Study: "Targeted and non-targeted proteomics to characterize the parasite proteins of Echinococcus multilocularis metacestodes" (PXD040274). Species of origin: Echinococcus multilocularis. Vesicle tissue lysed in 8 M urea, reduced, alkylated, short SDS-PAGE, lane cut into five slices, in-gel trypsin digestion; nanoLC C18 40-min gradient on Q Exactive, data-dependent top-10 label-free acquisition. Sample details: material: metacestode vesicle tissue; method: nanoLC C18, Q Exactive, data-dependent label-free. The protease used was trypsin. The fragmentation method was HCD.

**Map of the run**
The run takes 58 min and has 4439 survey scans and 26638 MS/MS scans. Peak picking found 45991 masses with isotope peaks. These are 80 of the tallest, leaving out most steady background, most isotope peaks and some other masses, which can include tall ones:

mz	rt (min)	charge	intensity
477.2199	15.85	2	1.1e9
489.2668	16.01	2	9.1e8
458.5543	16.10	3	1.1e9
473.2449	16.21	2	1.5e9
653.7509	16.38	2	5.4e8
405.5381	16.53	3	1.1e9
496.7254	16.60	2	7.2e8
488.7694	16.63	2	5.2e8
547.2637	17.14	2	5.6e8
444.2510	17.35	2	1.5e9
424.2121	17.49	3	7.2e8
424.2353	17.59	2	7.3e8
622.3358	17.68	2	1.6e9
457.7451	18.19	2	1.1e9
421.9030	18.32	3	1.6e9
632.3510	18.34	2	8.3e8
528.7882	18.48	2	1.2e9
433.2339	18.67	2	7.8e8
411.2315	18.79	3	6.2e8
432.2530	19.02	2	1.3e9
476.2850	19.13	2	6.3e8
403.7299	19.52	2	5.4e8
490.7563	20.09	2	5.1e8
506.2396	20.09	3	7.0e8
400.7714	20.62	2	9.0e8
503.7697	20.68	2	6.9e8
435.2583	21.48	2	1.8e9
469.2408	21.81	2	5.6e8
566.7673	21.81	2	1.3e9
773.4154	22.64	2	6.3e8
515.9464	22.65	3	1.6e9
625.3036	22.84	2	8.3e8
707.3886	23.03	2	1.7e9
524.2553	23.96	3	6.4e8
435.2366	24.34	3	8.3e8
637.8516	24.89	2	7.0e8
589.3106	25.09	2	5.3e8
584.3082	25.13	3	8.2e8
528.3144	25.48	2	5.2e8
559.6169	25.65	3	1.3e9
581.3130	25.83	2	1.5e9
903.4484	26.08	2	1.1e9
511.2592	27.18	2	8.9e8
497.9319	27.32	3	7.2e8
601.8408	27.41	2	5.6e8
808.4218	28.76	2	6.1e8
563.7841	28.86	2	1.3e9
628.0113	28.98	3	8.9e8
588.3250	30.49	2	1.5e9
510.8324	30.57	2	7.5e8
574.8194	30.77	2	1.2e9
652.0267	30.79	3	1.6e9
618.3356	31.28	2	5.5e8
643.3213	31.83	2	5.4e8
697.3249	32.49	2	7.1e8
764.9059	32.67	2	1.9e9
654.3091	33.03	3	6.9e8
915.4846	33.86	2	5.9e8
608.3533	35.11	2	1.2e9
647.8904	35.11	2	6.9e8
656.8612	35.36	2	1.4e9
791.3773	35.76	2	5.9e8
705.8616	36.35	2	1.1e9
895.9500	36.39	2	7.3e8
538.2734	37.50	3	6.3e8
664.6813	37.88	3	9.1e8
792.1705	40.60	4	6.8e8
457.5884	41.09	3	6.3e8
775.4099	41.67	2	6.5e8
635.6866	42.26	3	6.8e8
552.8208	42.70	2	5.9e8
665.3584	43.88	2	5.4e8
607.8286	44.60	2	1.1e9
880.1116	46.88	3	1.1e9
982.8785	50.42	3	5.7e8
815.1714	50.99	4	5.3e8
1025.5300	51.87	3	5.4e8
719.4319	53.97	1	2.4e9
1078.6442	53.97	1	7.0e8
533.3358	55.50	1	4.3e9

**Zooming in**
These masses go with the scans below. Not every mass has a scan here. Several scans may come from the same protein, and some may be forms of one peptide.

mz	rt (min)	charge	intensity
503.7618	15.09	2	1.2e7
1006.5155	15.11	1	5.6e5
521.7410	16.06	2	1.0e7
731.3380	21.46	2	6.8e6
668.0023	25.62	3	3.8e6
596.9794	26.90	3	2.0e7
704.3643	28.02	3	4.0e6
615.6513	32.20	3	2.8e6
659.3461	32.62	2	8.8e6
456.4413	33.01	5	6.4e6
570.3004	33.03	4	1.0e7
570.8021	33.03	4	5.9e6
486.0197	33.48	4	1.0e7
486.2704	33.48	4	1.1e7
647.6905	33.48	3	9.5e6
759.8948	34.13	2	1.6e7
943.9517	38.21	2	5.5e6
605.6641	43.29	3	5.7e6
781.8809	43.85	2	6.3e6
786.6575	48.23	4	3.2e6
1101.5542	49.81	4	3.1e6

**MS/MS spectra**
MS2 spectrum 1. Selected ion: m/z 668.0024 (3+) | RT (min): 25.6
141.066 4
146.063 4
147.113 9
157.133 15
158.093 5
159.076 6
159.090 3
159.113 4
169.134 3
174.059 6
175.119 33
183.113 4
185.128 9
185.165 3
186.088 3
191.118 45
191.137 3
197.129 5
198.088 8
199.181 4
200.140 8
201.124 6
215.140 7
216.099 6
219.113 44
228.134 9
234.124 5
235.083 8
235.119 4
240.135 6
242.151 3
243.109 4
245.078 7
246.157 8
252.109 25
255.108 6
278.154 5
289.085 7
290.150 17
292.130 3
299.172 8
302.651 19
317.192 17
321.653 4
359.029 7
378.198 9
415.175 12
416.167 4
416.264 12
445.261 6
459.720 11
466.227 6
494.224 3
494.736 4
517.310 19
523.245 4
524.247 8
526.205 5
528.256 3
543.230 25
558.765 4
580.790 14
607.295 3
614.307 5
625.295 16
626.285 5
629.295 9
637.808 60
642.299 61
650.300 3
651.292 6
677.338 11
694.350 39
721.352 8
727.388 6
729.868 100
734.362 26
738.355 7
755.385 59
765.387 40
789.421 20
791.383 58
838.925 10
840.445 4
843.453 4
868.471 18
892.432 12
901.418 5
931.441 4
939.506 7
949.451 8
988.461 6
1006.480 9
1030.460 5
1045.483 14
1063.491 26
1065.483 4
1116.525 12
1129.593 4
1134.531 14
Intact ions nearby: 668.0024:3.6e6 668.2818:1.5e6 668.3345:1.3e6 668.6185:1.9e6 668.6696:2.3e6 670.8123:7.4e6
Possible peptides:
- NHYQVLIAGGGTGGC[+57.0215]TVAAR (secure)
Protein: Sulfide:quinone oxidoreductase, mitochondrial (EmuJ_001157900, A0A068YGQ7)
Marked peaks:
642.299 → b5+
755.385 → b6+
791.383 → y8+
175.119 → y1+
1063.491 → y12+
734.362 → y7+
252.109 → b2+
543.230 → b4+
517.310 → y5+
868.471 → b7+
317.192 → y3+
157.133 → int. IA-CO
1045.483 → y12-H2O+
1134.531 → y13+
1116.525 → y13-H2O+
416.264 → y4+
415.175 → b3+
892.432 → y9+
677.338 → y6+
1006.480 → y11+
228.134 → int. QV
378.198 → b6++
185.128 → int. IA
246.157 → y2+
949.451 → y10+
200.140 → int. QV-CO
198.088 → int. GGT-H2O
235.083 → b2-NH3+
299.172 → int. IAGG
738.355 → b6-NH3+
939.506 → b8+
988.461 → y11-H2O+
159.076 → int. GT
466.227 → y10-H2O++
201.124 → int. TV
727.388 → a6+
216.099 → int. GGT
526.205 → b4-NH3+
614.307 → a5+
158.093 → y1-NH3+
321.653 → b5++
141.066 → int. GT-H2O
558.765 → y13-H2O++
494.736 → y11-H2O++
523.245 → y12-H2O++
931.441 → y10-H2O+
183.113 → int. TV-H2O
243.109 → int. AGGG
528.256 → int. HYQV
242.151 → int. IAG
292.130 → int. YQ
186.088 → int. AGG

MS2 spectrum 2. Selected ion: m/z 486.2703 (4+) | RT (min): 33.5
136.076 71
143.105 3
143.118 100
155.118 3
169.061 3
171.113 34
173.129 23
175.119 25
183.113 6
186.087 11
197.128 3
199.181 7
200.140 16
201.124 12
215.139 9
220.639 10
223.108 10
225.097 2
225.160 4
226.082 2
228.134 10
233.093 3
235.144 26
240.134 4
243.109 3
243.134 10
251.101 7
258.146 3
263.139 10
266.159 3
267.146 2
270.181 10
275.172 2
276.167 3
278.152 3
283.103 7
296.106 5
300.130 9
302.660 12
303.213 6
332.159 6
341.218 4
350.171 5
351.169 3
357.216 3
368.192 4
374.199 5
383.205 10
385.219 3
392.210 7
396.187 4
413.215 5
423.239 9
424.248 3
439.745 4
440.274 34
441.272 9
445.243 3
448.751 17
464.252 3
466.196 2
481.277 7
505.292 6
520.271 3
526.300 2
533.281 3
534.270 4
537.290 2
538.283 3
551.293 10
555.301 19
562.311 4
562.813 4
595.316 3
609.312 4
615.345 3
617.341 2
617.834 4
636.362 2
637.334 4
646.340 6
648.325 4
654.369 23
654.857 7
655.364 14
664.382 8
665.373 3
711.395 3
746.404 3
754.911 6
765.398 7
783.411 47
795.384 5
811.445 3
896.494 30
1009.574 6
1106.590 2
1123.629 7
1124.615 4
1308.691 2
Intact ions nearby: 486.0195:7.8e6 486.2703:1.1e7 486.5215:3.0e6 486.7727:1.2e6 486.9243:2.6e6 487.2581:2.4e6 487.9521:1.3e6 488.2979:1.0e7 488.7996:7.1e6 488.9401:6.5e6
Possible peptides:
- GIVYSLGQNLIEVDHKR isolated at M+1 (secure)
Protein: Sulfide:quinone oxidoreductase, mitochondrial (EmuJ_001157900, A0A068YGQ7)
Marked peaks:
143.118 → a2+
136.076 → immonium Y
783.411 → y6+
440.274 → y3+
171.113 → b2+
896.494 → y7+
235.144 → int. VY-CO
175.119 → y1+
654.369 → y5+
173.129 → int. SL-CO
555.301 → y4+
448.751 → y7++
200.140 → int. NL-CO
655.364 → y11++ M+1
201.124 → int. SL
186.087 → int. GQ
223.108 → int. YS-CO
220.639 → y3++
263.139 → int. VY
270.181 → b3+
383.205 → y6-H2O++
243.134 → int. IE
228.134 → int. NL
215.139 → int. IE-CO
300.130 → int. GQN
423.239 → y3-NH3+
392.210 → y6++
1123.629 → y9+
251.101 → int. YS
765.398 → y6-H2O+
654.857 → y11++
303.213 → y2+
1009.574 → y8+
183.113 → int. SL-H2O
754.911 → y13++
505.292 → y8++
646.340 → y11-NH3++
332.159 → int. VYS-H2O
350.171 → int. VYS
413.215 → int. LGQN
637.334 → y5-NH3+
341.218 → int. NLI
617.834 → y10-NH3++
562.813 → y9++ M+1
562.311 → y9++
240.134 → int. SLG-H2O
439.745 → y7-H2O++
711.395 → y12++
243.109 → int. QN
258.146 → int. SLG
746.404 → y13-NH3++
233.093 → int. YS-H2O
266.159 → int. HK
520.271 → b5+
278.152 → y4++
615.345 → b6-H2O+
636.362 → y5-H2O+
537.290 → y4-H2O+
1308.691 → y11+
617.341 → y10-H2O++
1106.590 → y9-NH3+

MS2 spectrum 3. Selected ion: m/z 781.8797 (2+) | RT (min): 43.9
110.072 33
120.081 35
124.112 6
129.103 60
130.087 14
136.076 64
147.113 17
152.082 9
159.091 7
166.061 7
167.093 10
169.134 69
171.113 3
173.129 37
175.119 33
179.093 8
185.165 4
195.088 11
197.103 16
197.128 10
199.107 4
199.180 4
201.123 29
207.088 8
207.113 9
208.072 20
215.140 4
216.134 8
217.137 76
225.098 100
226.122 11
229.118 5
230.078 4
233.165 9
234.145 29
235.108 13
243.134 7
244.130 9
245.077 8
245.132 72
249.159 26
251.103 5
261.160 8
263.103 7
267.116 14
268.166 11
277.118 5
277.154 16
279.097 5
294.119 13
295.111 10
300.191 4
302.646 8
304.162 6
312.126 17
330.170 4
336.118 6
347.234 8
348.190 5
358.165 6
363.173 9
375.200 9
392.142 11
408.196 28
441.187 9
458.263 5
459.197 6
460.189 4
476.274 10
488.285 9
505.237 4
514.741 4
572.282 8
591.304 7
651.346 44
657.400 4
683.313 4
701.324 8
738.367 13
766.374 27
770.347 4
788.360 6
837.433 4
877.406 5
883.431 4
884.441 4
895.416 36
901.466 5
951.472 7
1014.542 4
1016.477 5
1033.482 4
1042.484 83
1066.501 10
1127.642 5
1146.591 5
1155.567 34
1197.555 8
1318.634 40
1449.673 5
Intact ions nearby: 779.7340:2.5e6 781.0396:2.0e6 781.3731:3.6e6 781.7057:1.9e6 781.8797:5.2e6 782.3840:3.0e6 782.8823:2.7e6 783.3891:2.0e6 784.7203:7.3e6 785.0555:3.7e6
Possible peptides:
- IMYLFEDYLAER (secure)
Protein: Sulfide:quinone oxidoreductase, mitochondrial (EmuJ_001157900, A0A068YGQ7)
Marked peaks:
1042.484 → y8+
217.137 → a2+
245.132 → b2+
136.076 → immonium Y
651.346 → y5+
1318.634 → y10+
895.416 → y7+
120.081 → immonium F
1155.567 → y9+
175.119 → y1+
408.196 → b3+
766.374 → y6+
392.142 → int. FED
488.285 → y4+
375.200 → y3+
304.162 → y2+
348.190 → int. YLA
1449.673 → y11+
877.406 → y7-H2O+
Probably mixed in: SHSFLESLDKMDNVFDELSK/3 at m/z 781.04, with y1+ 147.113, b2+ 225.098, y2+ 234.145, b4+ 459.197, y4+ 476.274, b5+ 572.282, b6+ 701.324, y6+ 738.367, b7+ 788.360, y7+ 837.433, y8+ 951.472, y9+ 1066.501

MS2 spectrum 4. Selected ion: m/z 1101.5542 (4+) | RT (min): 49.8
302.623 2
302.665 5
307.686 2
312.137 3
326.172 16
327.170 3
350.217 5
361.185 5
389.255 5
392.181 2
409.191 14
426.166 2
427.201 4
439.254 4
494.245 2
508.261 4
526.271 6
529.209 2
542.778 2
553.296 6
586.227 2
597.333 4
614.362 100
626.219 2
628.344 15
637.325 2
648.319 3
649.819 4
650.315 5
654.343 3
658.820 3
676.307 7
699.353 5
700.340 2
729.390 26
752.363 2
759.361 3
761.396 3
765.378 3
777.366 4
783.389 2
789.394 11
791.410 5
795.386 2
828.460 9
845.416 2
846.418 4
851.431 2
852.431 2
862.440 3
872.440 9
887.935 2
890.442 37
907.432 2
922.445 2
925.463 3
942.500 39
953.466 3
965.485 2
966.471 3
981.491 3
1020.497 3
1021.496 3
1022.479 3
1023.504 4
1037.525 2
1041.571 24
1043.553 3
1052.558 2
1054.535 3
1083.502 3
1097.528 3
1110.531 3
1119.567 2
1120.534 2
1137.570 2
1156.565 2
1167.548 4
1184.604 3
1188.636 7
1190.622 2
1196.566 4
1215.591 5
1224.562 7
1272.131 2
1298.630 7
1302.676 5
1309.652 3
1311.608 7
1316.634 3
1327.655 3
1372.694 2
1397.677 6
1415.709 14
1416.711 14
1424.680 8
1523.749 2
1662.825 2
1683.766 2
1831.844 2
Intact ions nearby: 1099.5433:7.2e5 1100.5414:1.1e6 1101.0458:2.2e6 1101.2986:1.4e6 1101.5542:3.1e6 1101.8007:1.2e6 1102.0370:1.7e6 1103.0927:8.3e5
Possible peptides:
- YDFLHLTPPMTVPEVLNTETGLTGPEMNNFVNVDPQTLR isolated at M+3 (favoured)
- YDFLHLTPPMTVPEVLN[+0.9840]TETGLTGPEMNNFVNVDPQTLR isolated at M+2 (outside chance)
Deamidation and a 13C precursor both add about 1 Da.
Protein: Sulfide:quinone oxidoreductase, mitochondrial (EmuJ_001157900, A0A068YGQ7)
Marked peaks, assuming the first:
614.362 → y5+
942.500 → y8+
890.442 → b7+
729.390 → y6+
1041.571 → y9+
326.172 → int. VPE
1416.711 → y12+
1415.709 → b12+
789.394 → b6+
872.440 → b7-H2O+
828.460 → y7+
1188.636 → y10+
1298.630 → b11-H2O+
676.307 → b5+
526.271 → int. PPMTV
553.296 → int. PEVLN
1302.676 → y11+
1215.591 → b10+
699.353 → b12-H2O++
389.255 → y3+
361.185 → int. NFV
439.254 → int. PEVL
427.201 → int. TPPM
597.333 → y5-NH3+
649.819 → b11-H2O++
1316.634 → b11+
658.820 → b11++
761.396 → a6+
648.319 → a5+
654.343 → int. PEVLNT
966.471 → y17++
765.378 → y13-H2O++
307.686 → y5++
542.778 → b9++
907.432 → y16-NH3++
494.245 → b8++
426.166 → b3+
586.227 → int. PEMNN

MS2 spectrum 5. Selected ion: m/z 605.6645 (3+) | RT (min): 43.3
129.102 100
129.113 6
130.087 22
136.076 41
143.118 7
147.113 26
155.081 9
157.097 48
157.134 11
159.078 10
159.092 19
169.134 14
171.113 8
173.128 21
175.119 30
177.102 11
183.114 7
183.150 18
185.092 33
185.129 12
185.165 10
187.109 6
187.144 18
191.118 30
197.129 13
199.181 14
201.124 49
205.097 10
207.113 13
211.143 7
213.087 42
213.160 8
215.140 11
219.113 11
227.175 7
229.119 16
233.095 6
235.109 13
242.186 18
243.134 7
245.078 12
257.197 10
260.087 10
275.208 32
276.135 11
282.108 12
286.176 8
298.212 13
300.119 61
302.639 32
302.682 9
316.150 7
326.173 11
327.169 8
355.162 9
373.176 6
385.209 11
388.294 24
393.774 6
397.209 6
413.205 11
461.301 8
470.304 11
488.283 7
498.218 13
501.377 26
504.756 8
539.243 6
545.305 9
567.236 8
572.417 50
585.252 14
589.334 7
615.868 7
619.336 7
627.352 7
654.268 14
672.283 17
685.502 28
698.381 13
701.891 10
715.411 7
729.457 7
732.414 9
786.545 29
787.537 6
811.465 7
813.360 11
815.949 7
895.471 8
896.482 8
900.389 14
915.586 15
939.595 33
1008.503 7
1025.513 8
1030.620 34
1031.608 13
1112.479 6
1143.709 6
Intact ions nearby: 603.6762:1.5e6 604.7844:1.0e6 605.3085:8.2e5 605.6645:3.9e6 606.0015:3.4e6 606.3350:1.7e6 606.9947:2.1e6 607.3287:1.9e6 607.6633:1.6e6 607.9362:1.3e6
Possible peptides:
- SPDLGDSLDETLALLKK (secure)
Protein: Spectrin beta chain (EmuJ_000849000, A0A068YF82)
Marked peaks:
129.102 → y1-H2O+
300.119 → b3+
572.417 → y5+
157.097 → a2+
1030.620 → y9+
185.092 → b2+
275.208 → y2+
786.545 → y7+
685.502 → y6+
147.113 → y1+
501.377 → y4+
388.294 → y3+
130.087 → y1-NH3+
672.283 → b7+
915.586 → y8+
585.252 → b6+
900.389 → b9+
654.268 → b7-H2O+
298.212 → int. LAL
498.218 → int. PDLGD
282.108 → b3-H2O+
413.205 → b4+
385.209 → a4+
326.173 → int. PDL
701.891 → y13++
257.197 → y2-H2O+
260.087 → int. GDS
286.176 → int. TLA
567.236 → b6-H2O+
615.868 → y11++
815.949 → y15++
316.150 → int. DSL
1112.479 → b11-H2O+
1143.709 → y10+
393.774 → y7++

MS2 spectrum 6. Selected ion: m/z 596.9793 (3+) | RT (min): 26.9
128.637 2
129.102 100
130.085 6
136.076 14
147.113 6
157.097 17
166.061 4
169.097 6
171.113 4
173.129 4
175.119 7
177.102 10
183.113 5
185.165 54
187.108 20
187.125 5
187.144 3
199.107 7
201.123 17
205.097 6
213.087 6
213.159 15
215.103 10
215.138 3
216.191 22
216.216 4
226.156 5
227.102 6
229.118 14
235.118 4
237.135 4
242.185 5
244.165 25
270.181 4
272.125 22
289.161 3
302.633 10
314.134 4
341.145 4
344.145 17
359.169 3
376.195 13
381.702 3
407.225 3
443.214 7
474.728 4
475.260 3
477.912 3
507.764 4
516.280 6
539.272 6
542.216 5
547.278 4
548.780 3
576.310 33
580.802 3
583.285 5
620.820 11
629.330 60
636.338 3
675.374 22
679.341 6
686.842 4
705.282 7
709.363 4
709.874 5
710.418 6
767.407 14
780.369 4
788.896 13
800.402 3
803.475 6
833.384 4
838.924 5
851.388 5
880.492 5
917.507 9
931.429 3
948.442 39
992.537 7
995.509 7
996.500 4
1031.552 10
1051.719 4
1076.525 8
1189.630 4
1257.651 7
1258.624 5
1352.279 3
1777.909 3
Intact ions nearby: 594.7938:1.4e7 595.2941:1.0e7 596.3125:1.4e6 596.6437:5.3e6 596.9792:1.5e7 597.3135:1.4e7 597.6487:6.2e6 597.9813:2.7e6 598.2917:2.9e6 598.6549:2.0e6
Possible peptides:
- IVGFDPENNKVTVSGGR (secure)
Protein: Sulfide:quinone oxidoreductase, mitochondrial (EmuJ_001157900, A0A068YGQ7)
Marked peaks:
629.330 → b6+
185.165 → a2+
576.310 → y6+
675.374 → y7+
213.159 → b2+
788.896 → y15++
376.195 → y4+
620.820 → y12-NH3++
1031.552 → y10+
917.507 → y9+
1257.651 → y12+
175.119 → y1+
516.280 → y10++
803.475 → y8+
583.285 → int. PENNK
242.185 → a3+
780.369 → y15-NH3++
270.181 → b3+
686.842 → y13++
341.145 → int. PEN
507.764 → y10-NH3++
289.161 → y3+
580.802 → y11++
475.260 → y5+
548.780 → b10-H2O++
359.169 → y4-NH3+
Probably mixed in: TPDIGGIYTTR/2 at m/z 597.31, with b2+ 199.107, b3+ 314.134, y7+ 767.407, y8+ 880.492, y9+ 995.509

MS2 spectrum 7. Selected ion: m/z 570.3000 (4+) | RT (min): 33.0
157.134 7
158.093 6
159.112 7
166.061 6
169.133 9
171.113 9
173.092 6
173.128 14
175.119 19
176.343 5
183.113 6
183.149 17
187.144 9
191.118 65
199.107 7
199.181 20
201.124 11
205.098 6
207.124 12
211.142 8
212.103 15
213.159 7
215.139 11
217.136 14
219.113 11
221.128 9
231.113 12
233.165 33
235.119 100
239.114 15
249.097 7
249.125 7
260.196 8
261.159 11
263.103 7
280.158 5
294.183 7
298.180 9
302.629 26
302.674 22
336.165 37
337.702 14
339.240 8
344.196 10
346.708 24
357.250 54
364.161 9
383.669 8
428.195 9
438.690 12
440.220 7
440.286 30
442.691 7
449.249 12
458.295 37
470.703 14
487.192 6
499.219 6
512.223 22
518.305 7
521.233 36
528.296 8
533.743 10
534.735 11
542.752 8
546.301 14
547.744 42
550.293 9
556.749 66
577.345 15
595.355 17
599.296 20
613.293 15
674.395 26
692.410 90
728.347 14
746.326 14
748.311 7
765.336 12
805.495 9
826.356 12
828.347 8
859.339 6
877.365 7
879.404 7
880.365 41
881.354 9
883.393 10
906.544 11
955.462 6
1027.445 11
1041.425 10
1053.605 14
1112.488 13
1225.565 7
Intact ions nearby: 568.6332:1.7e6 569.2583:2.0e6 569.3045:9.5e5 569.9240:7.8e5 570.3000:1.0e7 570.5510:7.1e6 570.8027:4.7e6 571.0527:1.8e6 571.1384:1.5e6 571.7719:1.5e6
Possible peptides:
- AFQHFDHGTAIFTLPHTPIK (secure)
Protein: Sulfide:quinone oxidoreductase, mitochondrial (EmuJ_001157900, A0A068YGQ7)
Marked peaks:
235.119 → int. PH
692.410 → y6+
556.749 → b10++
191.118 → a2+
357.250 → y3+
547.744 → b10-H2O++
458.295 → y4+
336.165 → int. PHT
521.233 → b9++
233.165 → int. IF-CO
440.286 → y4-H2O+
674.395 → y6-H2O+
346.708 → y6++
512.223 → b9-H2O++
183.149 → int. LP-CO
595.355 → y5+
613.293 → b11++
239.114 → int. HT
577.345 → y5-H2O+
1053.605 → y9+
546.301 → int. PHTPI
746.326 → b6+
470.703 → b8++
337.702 → y6-H2O++
728.347 → b13-H2O++
1112.488 → b10+
449.249 → int. TLPH
231.113 → int. FT-H2O
207.124 → int. PH-CO
215.139 → int. TL
906.544 → y8+
261.159 → int. IF
219.113 → b2+
883.393 → b7+
805.495 → y7+
298.180 → y5++
187.144 → int. TL-CO
171.113 → int. TP-CO
221.128 → int. FT-CO
211.142 → int. LP
339.240 → y3-H2O+
260.196 → y2+
518.305 → y9-H2O++
263.103 → int. FD
1225.565 → b11+
199.107 → int. TP
249.125 → int. FT
173.092 → int. TA

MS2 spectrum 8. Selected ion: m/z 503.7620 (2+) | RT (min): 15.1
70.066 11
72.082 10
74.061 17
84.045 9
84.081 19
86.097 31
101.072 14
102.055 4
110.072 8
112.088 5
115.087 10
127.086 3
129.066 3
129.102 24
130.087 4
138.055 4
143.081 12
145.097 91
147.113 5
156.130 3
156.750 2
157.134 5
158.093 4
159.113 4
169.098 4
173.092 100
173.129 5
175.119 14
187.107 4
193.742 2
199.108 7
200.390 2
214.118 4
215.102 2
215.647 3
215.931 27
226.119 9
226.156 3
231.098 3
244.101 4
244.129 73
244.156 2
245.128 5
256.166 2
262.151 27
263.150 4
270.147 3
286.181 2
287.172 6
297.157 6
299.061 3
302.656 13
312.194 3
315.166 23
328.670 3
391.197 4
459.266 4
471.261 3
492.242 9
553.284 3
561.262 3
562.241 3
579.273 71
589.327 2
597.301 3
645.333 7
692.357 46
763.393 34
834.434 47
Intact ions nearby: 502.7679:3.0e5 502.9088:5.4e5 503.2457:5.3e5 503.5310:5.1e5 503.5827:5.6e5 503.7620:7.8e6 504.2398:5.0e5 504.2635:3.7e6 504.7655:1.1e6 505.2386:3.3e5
Possible peptides:
- TAAAISTESR (secure)
Protein: Sulfide:quinone oxidoreductase, mitochondrial (EmuJ_001157900, A0A068YGQ7)
Marked peaks:
173.092 → b2+
145.097 → a2+
244.129 → b3+
579.273 → y5+
834.434 → y8+
692.357 → y6+
763.393 → y7+
86.097 → immonium L/I
262.151 → y2+
315.166 → b4+
74.061 → a1+
175.119 → y1+
143.081 → int. AA
115.087 → int. AA-CO
492.242 → y4+
226.119 → b3-H2O+
84.045 → immonium E-H2O
287.172 → a4+
297.157 → b4-H2O+
112.088 → immonium R-NH3
245.128 → y2-NH3+
391.197 → y3+
214.118 → int. AAA
102.055 → immonium E
158.093 → y1-NH3+
561.262 → y5-H2O+
231.098 → int. TE
256.166 → int. AAI

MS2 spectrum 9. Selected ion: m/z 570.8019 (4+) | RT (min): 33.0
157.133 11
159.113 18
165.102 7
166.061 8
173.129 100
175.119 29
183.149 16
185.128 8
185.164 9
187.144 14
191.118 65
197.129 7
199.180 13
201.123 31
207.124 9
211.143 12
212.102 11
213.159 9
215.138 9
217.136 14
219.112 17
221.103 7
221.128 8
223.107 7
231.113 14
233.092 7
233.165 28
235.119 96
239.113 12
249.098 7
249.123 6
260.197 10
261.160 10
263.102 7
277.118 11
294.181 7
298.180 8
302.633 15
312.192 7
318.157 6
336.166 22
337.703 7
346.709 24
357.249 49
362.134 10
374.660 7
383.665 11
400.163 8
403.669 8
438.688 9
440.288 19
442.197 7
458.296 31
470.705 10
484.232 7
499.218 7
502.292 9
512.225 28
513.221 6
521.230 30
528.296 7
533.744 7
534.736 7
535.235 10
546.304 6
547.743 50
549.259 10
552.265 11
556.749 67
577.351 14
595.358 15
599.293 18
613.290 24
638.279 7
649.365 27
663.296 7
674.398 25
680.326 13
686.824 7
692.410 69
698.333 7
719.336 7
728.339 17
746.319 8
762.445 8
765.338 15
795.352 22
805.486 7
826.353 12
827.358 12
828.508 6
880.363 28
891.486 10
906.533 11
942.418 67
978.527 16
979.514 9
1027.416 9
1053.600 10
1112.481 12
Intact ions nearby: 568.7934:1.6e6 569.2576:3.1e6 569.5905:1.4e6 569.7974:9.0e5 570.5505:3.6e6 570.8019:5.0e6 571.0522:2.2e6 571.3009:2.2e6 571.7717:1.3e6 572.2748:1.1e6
Possible peptides:
- AFQHFDHGTAIFTLPHTPIK isolated at M+2 (secure)
Protein: Sulfide:quinone oxidoreductase, mitochondrial (EmuJ_001157900, A0A068YGQ7)
Marked peaks:
692.410 → y6+
556.749 → b10++
191.118 → a2+
547.743 → b10-H2O++
357.249 → y3+
458.296 → y4+
521.230 → b9++
512.225 → b9-H2O++
674.398 → y6-H2O+
613.290 → b11++
346.709 → y6++
336.166 → int. PHT
440.288 → y4-H2O+
219.112 → b2+
728.339 → b13-H2O++
595.358 → y5+
577.351 → y5-H2O+
1112.481 → b10+
906.533 → y8+
470.705 → b8++
260.197 → y2+
1053.600 → y9+
746.319 → b6+
400.163 → int. HFD
298.180 → y5++
294.181 → int. TLP-H2O
337.703 → y6-H2O++
442.197 → b7++
484.232 → b4+
312.192 → int. TLP
805.486 → y7+
686.824 → b12++
546.304 → int. PHTPI
318.157 → int. PHT-H2O

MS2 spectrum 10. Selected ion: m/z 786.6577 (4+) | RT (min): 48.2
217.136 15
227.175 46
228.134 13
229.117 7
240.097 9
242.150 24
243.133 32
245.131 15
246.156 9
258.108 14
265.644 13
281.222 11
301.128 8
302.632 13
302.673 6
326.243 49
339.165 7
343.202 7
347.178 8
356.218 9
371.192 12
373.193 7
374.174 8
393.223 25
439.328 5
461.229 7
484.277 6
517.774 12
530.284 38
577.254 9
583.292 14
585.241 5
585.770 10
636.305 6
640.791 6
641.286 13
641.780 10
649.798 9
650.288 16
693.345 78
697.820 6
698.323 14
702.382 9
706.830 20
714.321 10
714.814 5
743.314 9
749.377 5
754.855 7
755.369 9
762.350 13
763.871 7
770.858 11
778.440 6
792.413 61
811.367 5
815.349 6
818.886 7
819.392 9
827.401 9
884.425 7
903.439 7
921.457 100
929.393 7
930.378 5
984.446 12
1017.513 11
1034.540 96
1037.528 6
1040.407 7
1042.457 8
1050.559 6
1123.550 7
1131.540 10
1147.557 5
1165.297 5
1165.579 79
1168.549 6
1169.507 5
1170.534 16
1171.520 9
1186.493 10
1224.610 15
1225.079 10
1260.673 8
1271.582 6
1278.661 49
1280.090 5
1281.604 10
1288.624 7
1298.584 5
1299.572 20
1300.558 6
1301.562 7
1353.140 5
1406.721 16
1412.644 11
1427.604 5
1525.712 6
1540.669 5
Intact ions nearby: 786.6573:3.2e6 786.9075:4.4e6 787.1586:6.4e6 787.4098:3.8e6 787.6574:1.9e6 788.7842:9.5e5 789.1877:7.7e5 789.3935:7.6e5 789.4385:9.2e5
Possible peptides:
- VLLLEQWNDRNENLQLMLEVYHFAR (secure)
Protein: Spectrin beta chain (EmuJ_000849000, A0A068YF82)
Marked peaks:
921.457 → y7+
1034.540 → y8+
1165.579 → y9+
693.345 → y5+
792.413 → y6+
326.243 → b3+
1278.661 → y10+
227.175 → int. LL
530.284 → y4+
243.133 → int. LE
393.223 → y3+
242.150 → int. LQ
1406.721 → y11+
217.136 → int. LM-CO
1224.610 → y19++
245.131 → int. LM
583.292 → y9++
258.108 → int. EQ
228.134 → int. NL
265.644 → y4++
371.192 → int. LEQ
517.774 → y8++
1017.513 → y8-NH3+
1131.540 → y18++
240.097 → int. EQ-H2O
246.156 → y2+
356.218 → int. LLE
347.178 → y5++
301.128 → int. WN
374.174 → int. MLE
903.439 → y7-H2O+
461.229 → y7++
229.117 → int. EV
1288.624 → y20++
484.277 → int. LLEQ
439.328 → b4+
1353.140 → y21++
1147.557 → y9-H2O+

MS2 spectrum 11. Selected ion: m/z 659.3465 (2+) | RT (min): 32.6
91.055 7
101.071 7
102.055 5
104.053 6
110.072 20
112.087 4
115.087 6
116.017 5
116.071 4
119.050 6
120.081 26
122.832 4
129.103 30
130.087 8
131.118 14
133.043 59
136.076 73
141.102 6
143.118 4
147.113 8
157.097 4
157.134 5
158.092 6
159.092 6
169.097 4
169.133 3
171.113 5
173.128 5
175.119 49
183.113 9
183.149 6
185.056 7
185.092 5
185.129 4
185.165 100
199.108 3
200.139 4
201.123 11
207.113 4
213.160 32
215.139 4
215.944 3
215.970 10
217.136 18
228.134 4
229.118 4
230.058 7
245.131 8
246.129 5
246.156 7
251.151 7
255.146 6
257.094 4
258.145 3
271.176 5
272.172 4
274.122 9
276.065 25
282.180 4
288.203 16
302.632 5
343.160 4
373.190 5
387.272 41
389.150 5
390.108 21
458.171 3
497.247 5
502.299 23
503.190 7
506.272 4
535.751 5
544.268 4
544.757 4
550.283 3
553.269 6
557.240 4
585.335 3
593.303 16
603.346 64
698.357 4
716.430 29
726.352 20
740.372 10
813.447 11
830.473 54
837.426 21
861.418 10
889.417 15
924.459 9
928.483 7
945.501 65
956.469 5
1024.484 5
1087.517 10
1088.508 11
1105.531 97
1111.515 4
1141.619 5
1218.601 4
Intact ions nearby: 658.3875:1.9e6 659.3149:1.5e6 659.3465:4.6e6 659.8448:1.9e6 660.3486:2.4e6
Possible peptides:
- VLC[+57.0215]DNLTDVIR (secure)
Protein: Sulfide:quinone oxidoreductase, mitochondrial (EmuJ_001157900, A0A068YGQ7)
Marked peaks:
185.165 → a2+
1105.531 → y9+
945.501 → y8+
603.346 → y5+
133.043 → immonium C(cam)
830.473 → y7+
175.119 → y1+
387.272 → y3+
213.160 → b2+
716.430 → y6+
276.065 → int. C[+57.0215]D
502.299 → y4+
390.108 → int. C[+57.0215]DN
288.203 → y2+
1088.508 → y9-NH3+
813.447 → y7-NH3+
1087.517 → y9-H2O+
274.122 → int. LC[+57.0215]
503.190 → int. LC[+57.0215]DN
553.269 → y9++
158.092 → y1-NH3+
373.190 → b3+
246.129 → int. LC[+57.0215]-CO
271.176 → y2-NH3+
389.150 → int. LC[+57.0215]D
544.757 → y9-NH3++
200.139 → int. NL-CO
215.139 → int. LT
544.268 → y9-H2O++
228.134 → int. NL
343.160 → int. DNL
112.087 → immonium R-NH3
585.335 → y5-H2O+

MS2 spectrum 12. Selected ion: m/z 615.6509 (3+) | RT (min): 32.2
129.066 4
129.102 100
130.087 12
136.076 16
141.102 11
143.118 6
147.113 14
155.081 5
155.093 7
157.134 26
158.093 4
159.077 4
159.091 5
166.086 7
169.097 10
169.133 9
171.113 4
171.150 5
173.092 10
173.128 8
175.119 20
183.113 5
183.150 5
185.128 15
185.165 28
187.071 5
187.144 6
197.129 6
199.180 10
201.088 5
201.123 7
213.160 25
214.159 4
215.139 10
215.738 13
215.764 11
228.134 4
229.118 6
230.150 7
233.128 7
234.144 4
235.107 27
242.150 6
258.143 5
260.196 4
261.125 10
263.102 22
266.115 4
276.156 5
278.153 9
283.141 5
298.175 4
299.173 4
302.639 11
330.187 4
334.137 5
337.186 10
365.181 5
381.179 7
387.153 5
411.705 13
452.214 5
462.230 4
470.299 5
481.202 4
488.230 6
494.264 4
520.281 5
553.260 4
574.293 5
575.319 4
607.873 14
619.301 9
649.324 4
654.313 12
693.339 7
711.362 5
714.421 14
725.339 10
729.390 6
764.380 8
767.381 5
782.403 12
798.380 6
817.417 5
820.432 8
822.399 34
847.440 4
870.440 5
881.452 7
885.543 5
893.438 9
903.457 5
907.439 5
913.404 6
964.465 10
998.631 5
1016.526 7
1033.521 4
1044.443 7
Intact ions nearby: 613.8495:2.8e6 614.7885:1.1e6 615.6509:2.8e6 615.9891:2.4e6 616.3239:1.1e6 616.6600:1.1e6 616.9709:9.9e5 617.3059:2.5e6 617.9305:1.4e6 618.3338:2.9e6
Possible peptides:
- EGPVSLAGAVAAPATNYEK (secure)
Protein: Spectrin beta chain (EmuJ_000849000, A0A068YF82)
Marked peaks:
129.102 → y1-H2O+
822.399 → y7+
136.076 → immonium Y
147.113 → y1+
411.705 → y7++
130.087 → y1-NH3+
782.403 → b9+
654.313 → y5+
725.339 → y6+
964.465 → y9+
893.438 → y8+
242.150 → int. LAG
276.156 → y2+
365.181 → b4-H2O+
711.362 → b8+
452.214 → b5-H2O+
258.143 → y2-H2O+
187.071 → b2+
228.134 → int. GAV
159.077 → a2+
553.260 → y4+
299.173 → int. AGAV
266.115 → b3-H2O+

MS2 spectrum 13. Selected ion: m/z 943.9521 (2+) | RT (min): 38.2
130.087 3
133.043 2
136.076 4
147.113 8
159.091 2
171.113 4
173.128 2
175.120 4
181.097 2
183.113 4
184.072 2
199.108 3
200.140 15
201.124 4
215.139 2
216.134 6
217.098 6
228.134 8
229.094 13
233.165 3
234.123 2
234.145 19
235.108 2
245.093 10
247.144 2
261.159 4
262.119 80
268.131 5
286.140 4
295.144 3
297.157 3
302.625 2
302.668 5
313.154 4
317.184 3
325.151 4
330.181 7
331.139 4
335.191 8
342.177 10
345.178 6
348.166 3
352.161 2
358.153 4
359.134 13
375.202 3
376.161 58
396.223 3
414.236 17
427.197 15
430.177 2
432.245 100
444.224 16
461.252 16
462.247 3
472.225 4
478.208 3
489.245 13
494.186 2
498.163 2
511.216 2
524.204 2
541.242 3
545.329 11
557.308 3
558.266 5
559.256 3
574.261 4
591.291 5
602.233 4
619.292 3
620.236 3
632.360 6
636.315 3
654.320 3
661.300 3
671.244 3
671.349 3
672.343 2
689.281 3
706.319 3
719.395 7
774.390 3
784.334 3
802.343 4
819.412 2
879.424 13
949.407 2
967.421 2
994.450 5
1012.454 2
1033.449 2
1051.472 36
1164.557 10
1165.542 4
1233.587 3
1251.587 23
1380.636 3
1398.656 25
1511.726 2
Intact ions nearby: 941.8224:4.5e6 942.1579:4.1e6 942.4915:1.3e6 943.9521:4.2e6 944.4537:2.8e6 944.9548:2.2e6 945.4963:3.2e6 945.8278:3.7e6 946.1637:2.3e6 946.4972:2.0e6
Possible peptides:
- FNNIFSLGDC[+57.0215]SSLPTSK (secure)
Protein: Sulfide:quinone oxidoreductase, mitochondrial (EmuJ_001157900, A0A068YGQ7)
Marked peaks:
432.245 → y4+
262.119 → b2+
376.161 → b3+
1051.472 → y10+
1398.656 → y13+
1251.587 → y12+
234.145 → y2+
414.236 → y4-H2O+
461.252 → a4+
200.140 → int. NI-CO
879.424 → y8+
359.134 → b3-NH3+
229.094 → int. NN
489.245 → b4+
545.329 → y5+
1164.557 → y11+
245.093 → b2-NH3+
342.177 → int. NNI
228.134 → int. NI
335.191 → y3+
147.113 → y1+
719.395 → y7+
632.360 → y6+
216.134 → y2-H2O+
217.098 → int. FS-H2O
994.450 → y9+
358.153 → b3-H2O+
261.159 → int. IF
183.113 → int. SL-H2O
286.140 → int. LGD
171.113 → int. LG
201.124 → int. SL
348.166 → a3+
375.202 → int. NIF
199.108 → int. PT
619.292 → b5-NH3+
130.087 → y1-NH3+
233.165 → int. IF-CO
1380.636 → y13-H2O+
636.315 → b5+
706.319 → b6-NH3+
317.184 → y3-H2O+
1233.587 → y12-H2O+
181.097 → int. PT-H2O
173.128 → int. SL-CO
133.043 → immonium C(cam)
234.123 → a2+
235.108 → int. FS

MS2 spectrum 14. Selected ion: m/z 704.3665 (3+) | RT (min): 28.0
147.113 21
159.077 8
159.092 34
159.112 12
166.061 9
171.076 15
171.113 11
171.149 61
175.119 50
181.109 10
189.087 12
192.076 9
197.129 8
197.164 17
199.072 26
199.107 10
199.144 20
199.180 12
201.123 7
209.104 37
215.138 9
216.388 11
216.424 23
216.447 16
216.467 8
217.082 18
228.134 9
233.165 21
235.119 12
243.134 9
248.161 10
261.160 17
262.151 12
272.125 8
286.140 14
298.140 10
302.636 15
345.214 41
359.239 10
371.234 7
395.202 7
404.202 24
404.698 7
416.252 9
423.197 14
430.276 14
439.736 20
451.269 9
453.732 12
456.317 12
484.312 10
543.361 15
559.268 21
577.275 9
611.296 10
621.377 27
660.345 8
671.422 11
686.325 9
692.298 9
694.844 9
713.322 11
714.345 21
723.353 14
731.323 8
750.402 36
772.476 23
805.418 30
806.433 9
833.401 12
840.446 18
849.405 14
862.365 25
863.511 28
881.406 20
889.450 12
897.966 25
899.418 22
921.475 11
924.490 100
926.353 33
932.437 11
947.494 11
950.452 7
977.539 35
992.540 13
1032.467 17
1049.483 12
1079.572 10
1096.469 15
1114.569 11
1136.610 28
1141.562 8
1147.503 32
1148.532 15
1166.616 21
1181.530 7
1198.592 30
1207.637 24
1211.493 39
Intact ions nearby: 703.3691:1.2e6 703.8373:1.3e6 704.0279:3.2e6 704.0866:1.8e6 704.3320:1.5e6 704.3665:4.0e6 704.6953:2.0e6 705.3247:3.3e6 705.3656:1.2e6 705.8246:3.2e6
Possible peptides:
- ESVDSGRPAPHNLEAVLYR isolated at M+1 (probable)
Protein: Spectrin beta chain (EmuJ_000849000, A0A068YF82)
Marked peaks:
175.119 → y1+
750.402 → y6+
977.539 → y8+
863.511 → y7+
621.377 → y5+
199.072 → b2-H2O+
897.966 → y16++
899.418 → b9+
881.406 → b9-H2O+
217.082 → b2+
840.446 → y15++
189.087 → a2+
889.450 → y16-NH3++
713.322 → b7-H2O+
947.494 → y17++
298.140 → b3-H2O+
451.269 → y3+
731.323 → b7+

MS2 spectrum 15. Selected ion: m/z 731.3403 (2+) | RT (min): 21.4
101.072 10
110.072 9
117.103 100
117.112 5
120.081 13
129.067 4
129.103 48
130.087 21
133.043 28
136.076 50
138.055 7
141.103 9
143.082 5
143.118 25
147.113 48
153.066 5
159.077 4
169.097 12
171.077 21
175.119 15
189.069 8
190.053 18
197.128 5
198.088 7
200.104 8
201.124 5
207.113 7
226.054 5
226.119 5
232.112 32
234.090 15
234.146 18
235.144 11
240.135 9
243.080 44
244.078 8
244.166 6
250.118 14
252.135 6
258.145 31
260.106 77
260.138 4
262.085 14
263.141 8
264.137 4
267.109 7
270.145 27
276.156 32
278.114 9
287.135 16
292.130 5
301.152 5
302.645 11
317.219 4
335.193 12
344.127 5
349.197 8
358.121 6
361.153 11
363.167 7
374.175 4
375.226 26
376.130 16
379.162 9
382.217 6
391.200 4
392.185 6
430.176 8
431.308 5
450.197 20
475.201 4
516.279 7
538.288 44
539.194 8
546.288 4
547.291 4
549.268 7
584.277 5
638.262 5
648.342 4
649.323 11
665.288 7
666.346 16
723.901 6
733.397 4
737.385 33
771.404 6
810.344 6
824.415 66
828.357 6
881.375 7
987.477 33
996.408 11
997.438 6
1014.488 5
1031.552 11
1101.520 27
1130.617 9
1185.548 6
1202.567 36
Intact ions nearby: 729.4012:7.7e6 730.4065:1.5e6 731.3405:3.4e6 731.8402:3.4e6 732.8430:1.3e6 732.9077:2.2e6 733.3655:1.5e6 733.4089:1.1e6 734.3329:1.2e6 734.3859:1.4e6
Possible peptides:
- VC[+57.0215]TNYSAQYVEK (secure)
Protein: Sulfide:quinone oxidoreductase, mitochondrial (EmuJ_001157900, A0A068YGQ7)
Marked peaks:
260.106 → b2+
824.415 → y7+
136.076 → immonium Y
129.103 → y1-H2O+
147.113 → y1+
538.288 → y4+
1202.567 → y10+
737.385 → y6+
987.477 → y8+
232.112 → a2+
276.156 → y2+
258.145 → y2-H2O+
133.043 → immonium C(cam)
1101.520 → y9+
375.226 → y3+
130.087 → y1-NH3+
450.197 → int. YSAQ
666.346 → y5+
287.135 → int. SAQ
376.130 → int. C[+57.0215]TN
234.090 → int. C[+57.0215]T-CO
262.085 → int. C[+57.0215]T
250.118 → int. NY-CO
235.144 → int. YV-CO
649.323 → y5-NH3+
361.153 → b3+
101.072 → immonium Q
278.114 → int. NY
379.162 → int. TNY
200.104 → int. AQ
263.141 → int. YV
539.194 → int. C[+57.0215]TNY
363.167 → int. AQY
1185.548 → y10-NH3+
358.121 → int. C[+57.0215]TN-H2O
392.185 → int. YVE
292.130 → int. QY
638.262 → b5+
159.077 → int. SA
264.137 → int. QY-CO
475.201 → b4+
391.200 → int. QYV
648.342 → y5-H2O+

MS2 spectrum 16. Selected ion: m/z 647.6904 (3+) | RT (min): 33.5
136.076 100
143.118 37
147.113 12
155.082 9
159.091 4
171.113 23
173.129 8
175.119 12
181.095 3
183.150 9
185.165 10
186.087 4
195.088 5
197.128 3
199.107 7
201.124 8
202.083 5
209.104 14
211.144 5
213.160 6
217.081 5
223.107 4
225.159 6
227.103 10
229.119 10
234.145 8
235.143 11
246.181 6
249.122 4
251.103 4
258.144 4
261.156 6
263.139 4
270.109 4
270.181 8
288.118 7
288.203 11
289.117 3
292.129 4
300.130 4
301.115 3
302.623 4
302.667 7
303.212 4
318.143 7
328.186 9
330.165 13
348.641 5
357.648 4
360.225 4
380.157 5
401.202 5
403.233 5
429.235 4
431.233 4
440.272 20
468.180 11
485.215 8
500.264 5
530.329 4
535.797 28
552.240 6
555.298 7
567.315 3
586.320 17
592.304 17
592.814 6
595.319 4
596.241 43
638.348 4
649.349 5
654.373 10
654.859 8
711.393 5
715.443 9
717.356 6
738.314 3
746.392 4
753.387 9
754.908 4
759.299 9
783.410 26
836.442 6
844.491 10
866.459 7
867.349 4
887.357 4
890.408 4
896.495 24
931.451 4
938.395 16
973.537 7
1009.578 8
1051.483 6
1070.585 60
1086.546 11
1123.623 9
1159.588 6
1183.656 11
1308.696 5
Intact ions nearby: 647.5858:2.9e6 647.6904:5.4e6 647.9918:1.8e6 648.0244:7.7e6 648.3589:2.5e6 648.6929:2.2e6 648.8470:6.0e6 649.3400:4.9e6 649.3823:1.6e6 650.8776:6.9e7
Possible peptides:
- GIVYSLGQNLIEVDHKR (secure)
Protein: Sulfide:quinone oxidoreductase, mitochondrial (EmuJ_001157900, A0A068YGQ7)
Marked peaks:
136.076 → immonium Y
143.118 → a2+
783.410 → y6+
896.495 → y7+
171.113 → b2+
440.272 → y3+
175.119 → y1+
654.373 → y5+
1123.623 → y9+
654.859 → y11++
1009.578 → y8+
270.181 → b3+
555.298 → y4+
836.442 → y14++
711.393 → y12++
1308.696 → y11+
754.908 → y13++
746.392 → y13-NH3++
300.130 → int. GQN
258.144 → int. SLG
303.212 → y2+
Probably mixed in: SNSPILVDGQDVMPEVNK/3 at m/z 647.99, with y1+ 147.113, b2+ 202.083, y2+ 261.156, y3+ 360.225, y5+ 586.320, y6+ 717.356, y8+ 931.451

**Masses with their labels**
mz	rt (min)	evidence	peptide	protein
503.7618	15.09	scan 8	TAAAISTESR	Sulfide:quinone oxidoreductase, mitochondrial (A0A068YGQ7)
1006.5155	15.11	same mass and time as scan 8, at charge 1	TAAAISTESR	Sulfide:quinone oxidoreductase, mitochondrial (A0A068YGQ7)
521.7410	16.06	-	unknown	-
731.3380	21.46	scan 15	VC[+57.0215]TNYSAQYVEK	Sulfide:quinone oxidoreductase, mitochondrial (A0A068YGQ7)
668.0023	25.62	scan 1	NHYQVLIAGGGTGGC[+57.0215]TVAAR	Sulfide:quinone oxidoreductase, mitochondrial (A0A068YGQ7)
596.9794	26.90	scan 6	IVGFDPENNKVTVSGGR	Sulfide:quinone oxidoreductase, mitochondrial (A0A068YGQ7)
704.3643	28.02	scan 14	ESVDSGRPAPHNLEAVLYR isolated at M+1	Spectrin beta chain (A0A068YF82)
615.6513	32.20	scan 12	EGPVSLAGAVAAPATNYEK	Spectrin beta chain (A0A068YF82)
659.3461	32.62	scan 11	VLC[+57.0215]DNLTDVIR	Sulfide:quinone oxidoreductase, mitochondrial (A0A068YGQ7)
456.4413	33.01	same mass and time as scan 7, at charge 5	AFQHFDHGTAIFTLPHTPIK	Sulfide:quinone oxidoreductase, mitochondrial (A0A068YGQ7)
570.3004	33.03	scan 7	AFQHFDHGTAIFTLPHTPIK	Sulfide:quinone oxidoreductase, mitochondrial (A0A068YGQ7)
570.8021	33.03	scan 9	AFQHFDHGTAIFTLPHTPIK isolated at M+2	Sulfide:quinone oxidoreductase, mitochondrial (A0A068YGQ7)
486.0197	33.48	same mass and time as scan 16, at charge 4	GIVYSLGQNLIEVDHKR	Sulfide:quinone oxidoreductase, mitochondrial (A0A068YGQ7)
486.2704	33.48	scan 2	GIVYSLGQNLIEVDHKR isolated at M+1	Sulfide:quinone oxidoreductase, mitochondrial (A0A068YGQ7)
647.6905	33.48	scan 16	GIVYSLGQNLIEVDHKR	Sulfide:quinone oxidoreductase, mitochondrial (A0A068YGQ7)
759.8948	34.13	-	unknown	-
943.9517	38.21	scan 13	FNNIFSLGDC[+57.0215]SSLPTSK	Sulfide:quinone oxidoreductase, mitochondrial (A0A068YGQ7)
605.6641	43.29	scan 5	SPDLGDSLDETLALLKK	Spectrin beta chain (A0A068YF82)
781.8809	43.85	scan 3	IMYLFEDYLAER	Sulfide:quinone oxidoreductase, mitochondrial (A0A068YGQ7)
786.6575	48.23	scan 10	VLLLEQWNDRNENLQLMLEVYHFAR	Spectrin beta chain (A0A068YF82)
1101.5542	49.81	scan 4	YDFLHLTPPMTVPEVLNTETGLTGPEMNNFVNVDPQTLR isolated at M+3 (uncertain)	Sulfide:quinone oxidoreductase, mitochondrial (A0A068YGQ7)

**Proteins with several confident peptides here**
- Scans 1, 2, 3, 4, 6, 7, 8, 9, 11, 13, 15 and 16: 10 peptides of Sulfide:quinone oxidoreductase, mitochondrial (EmuJ_001157900, A0A068YGQ7). These scans cover residues 69-88, 145-161, 194-205, 209-228, 236-247, 282-298, 316-354 and 358-395 of its 482 residues.
- Scans 5, 10, 12 and 14: 4 peptides of Spectrin beta chain (EmuJ_000849000, A0A068YF82). These scans cover residues 1997-2021, 2039-2055, 2144-2162 and 2212-2230 of its 2332 residues.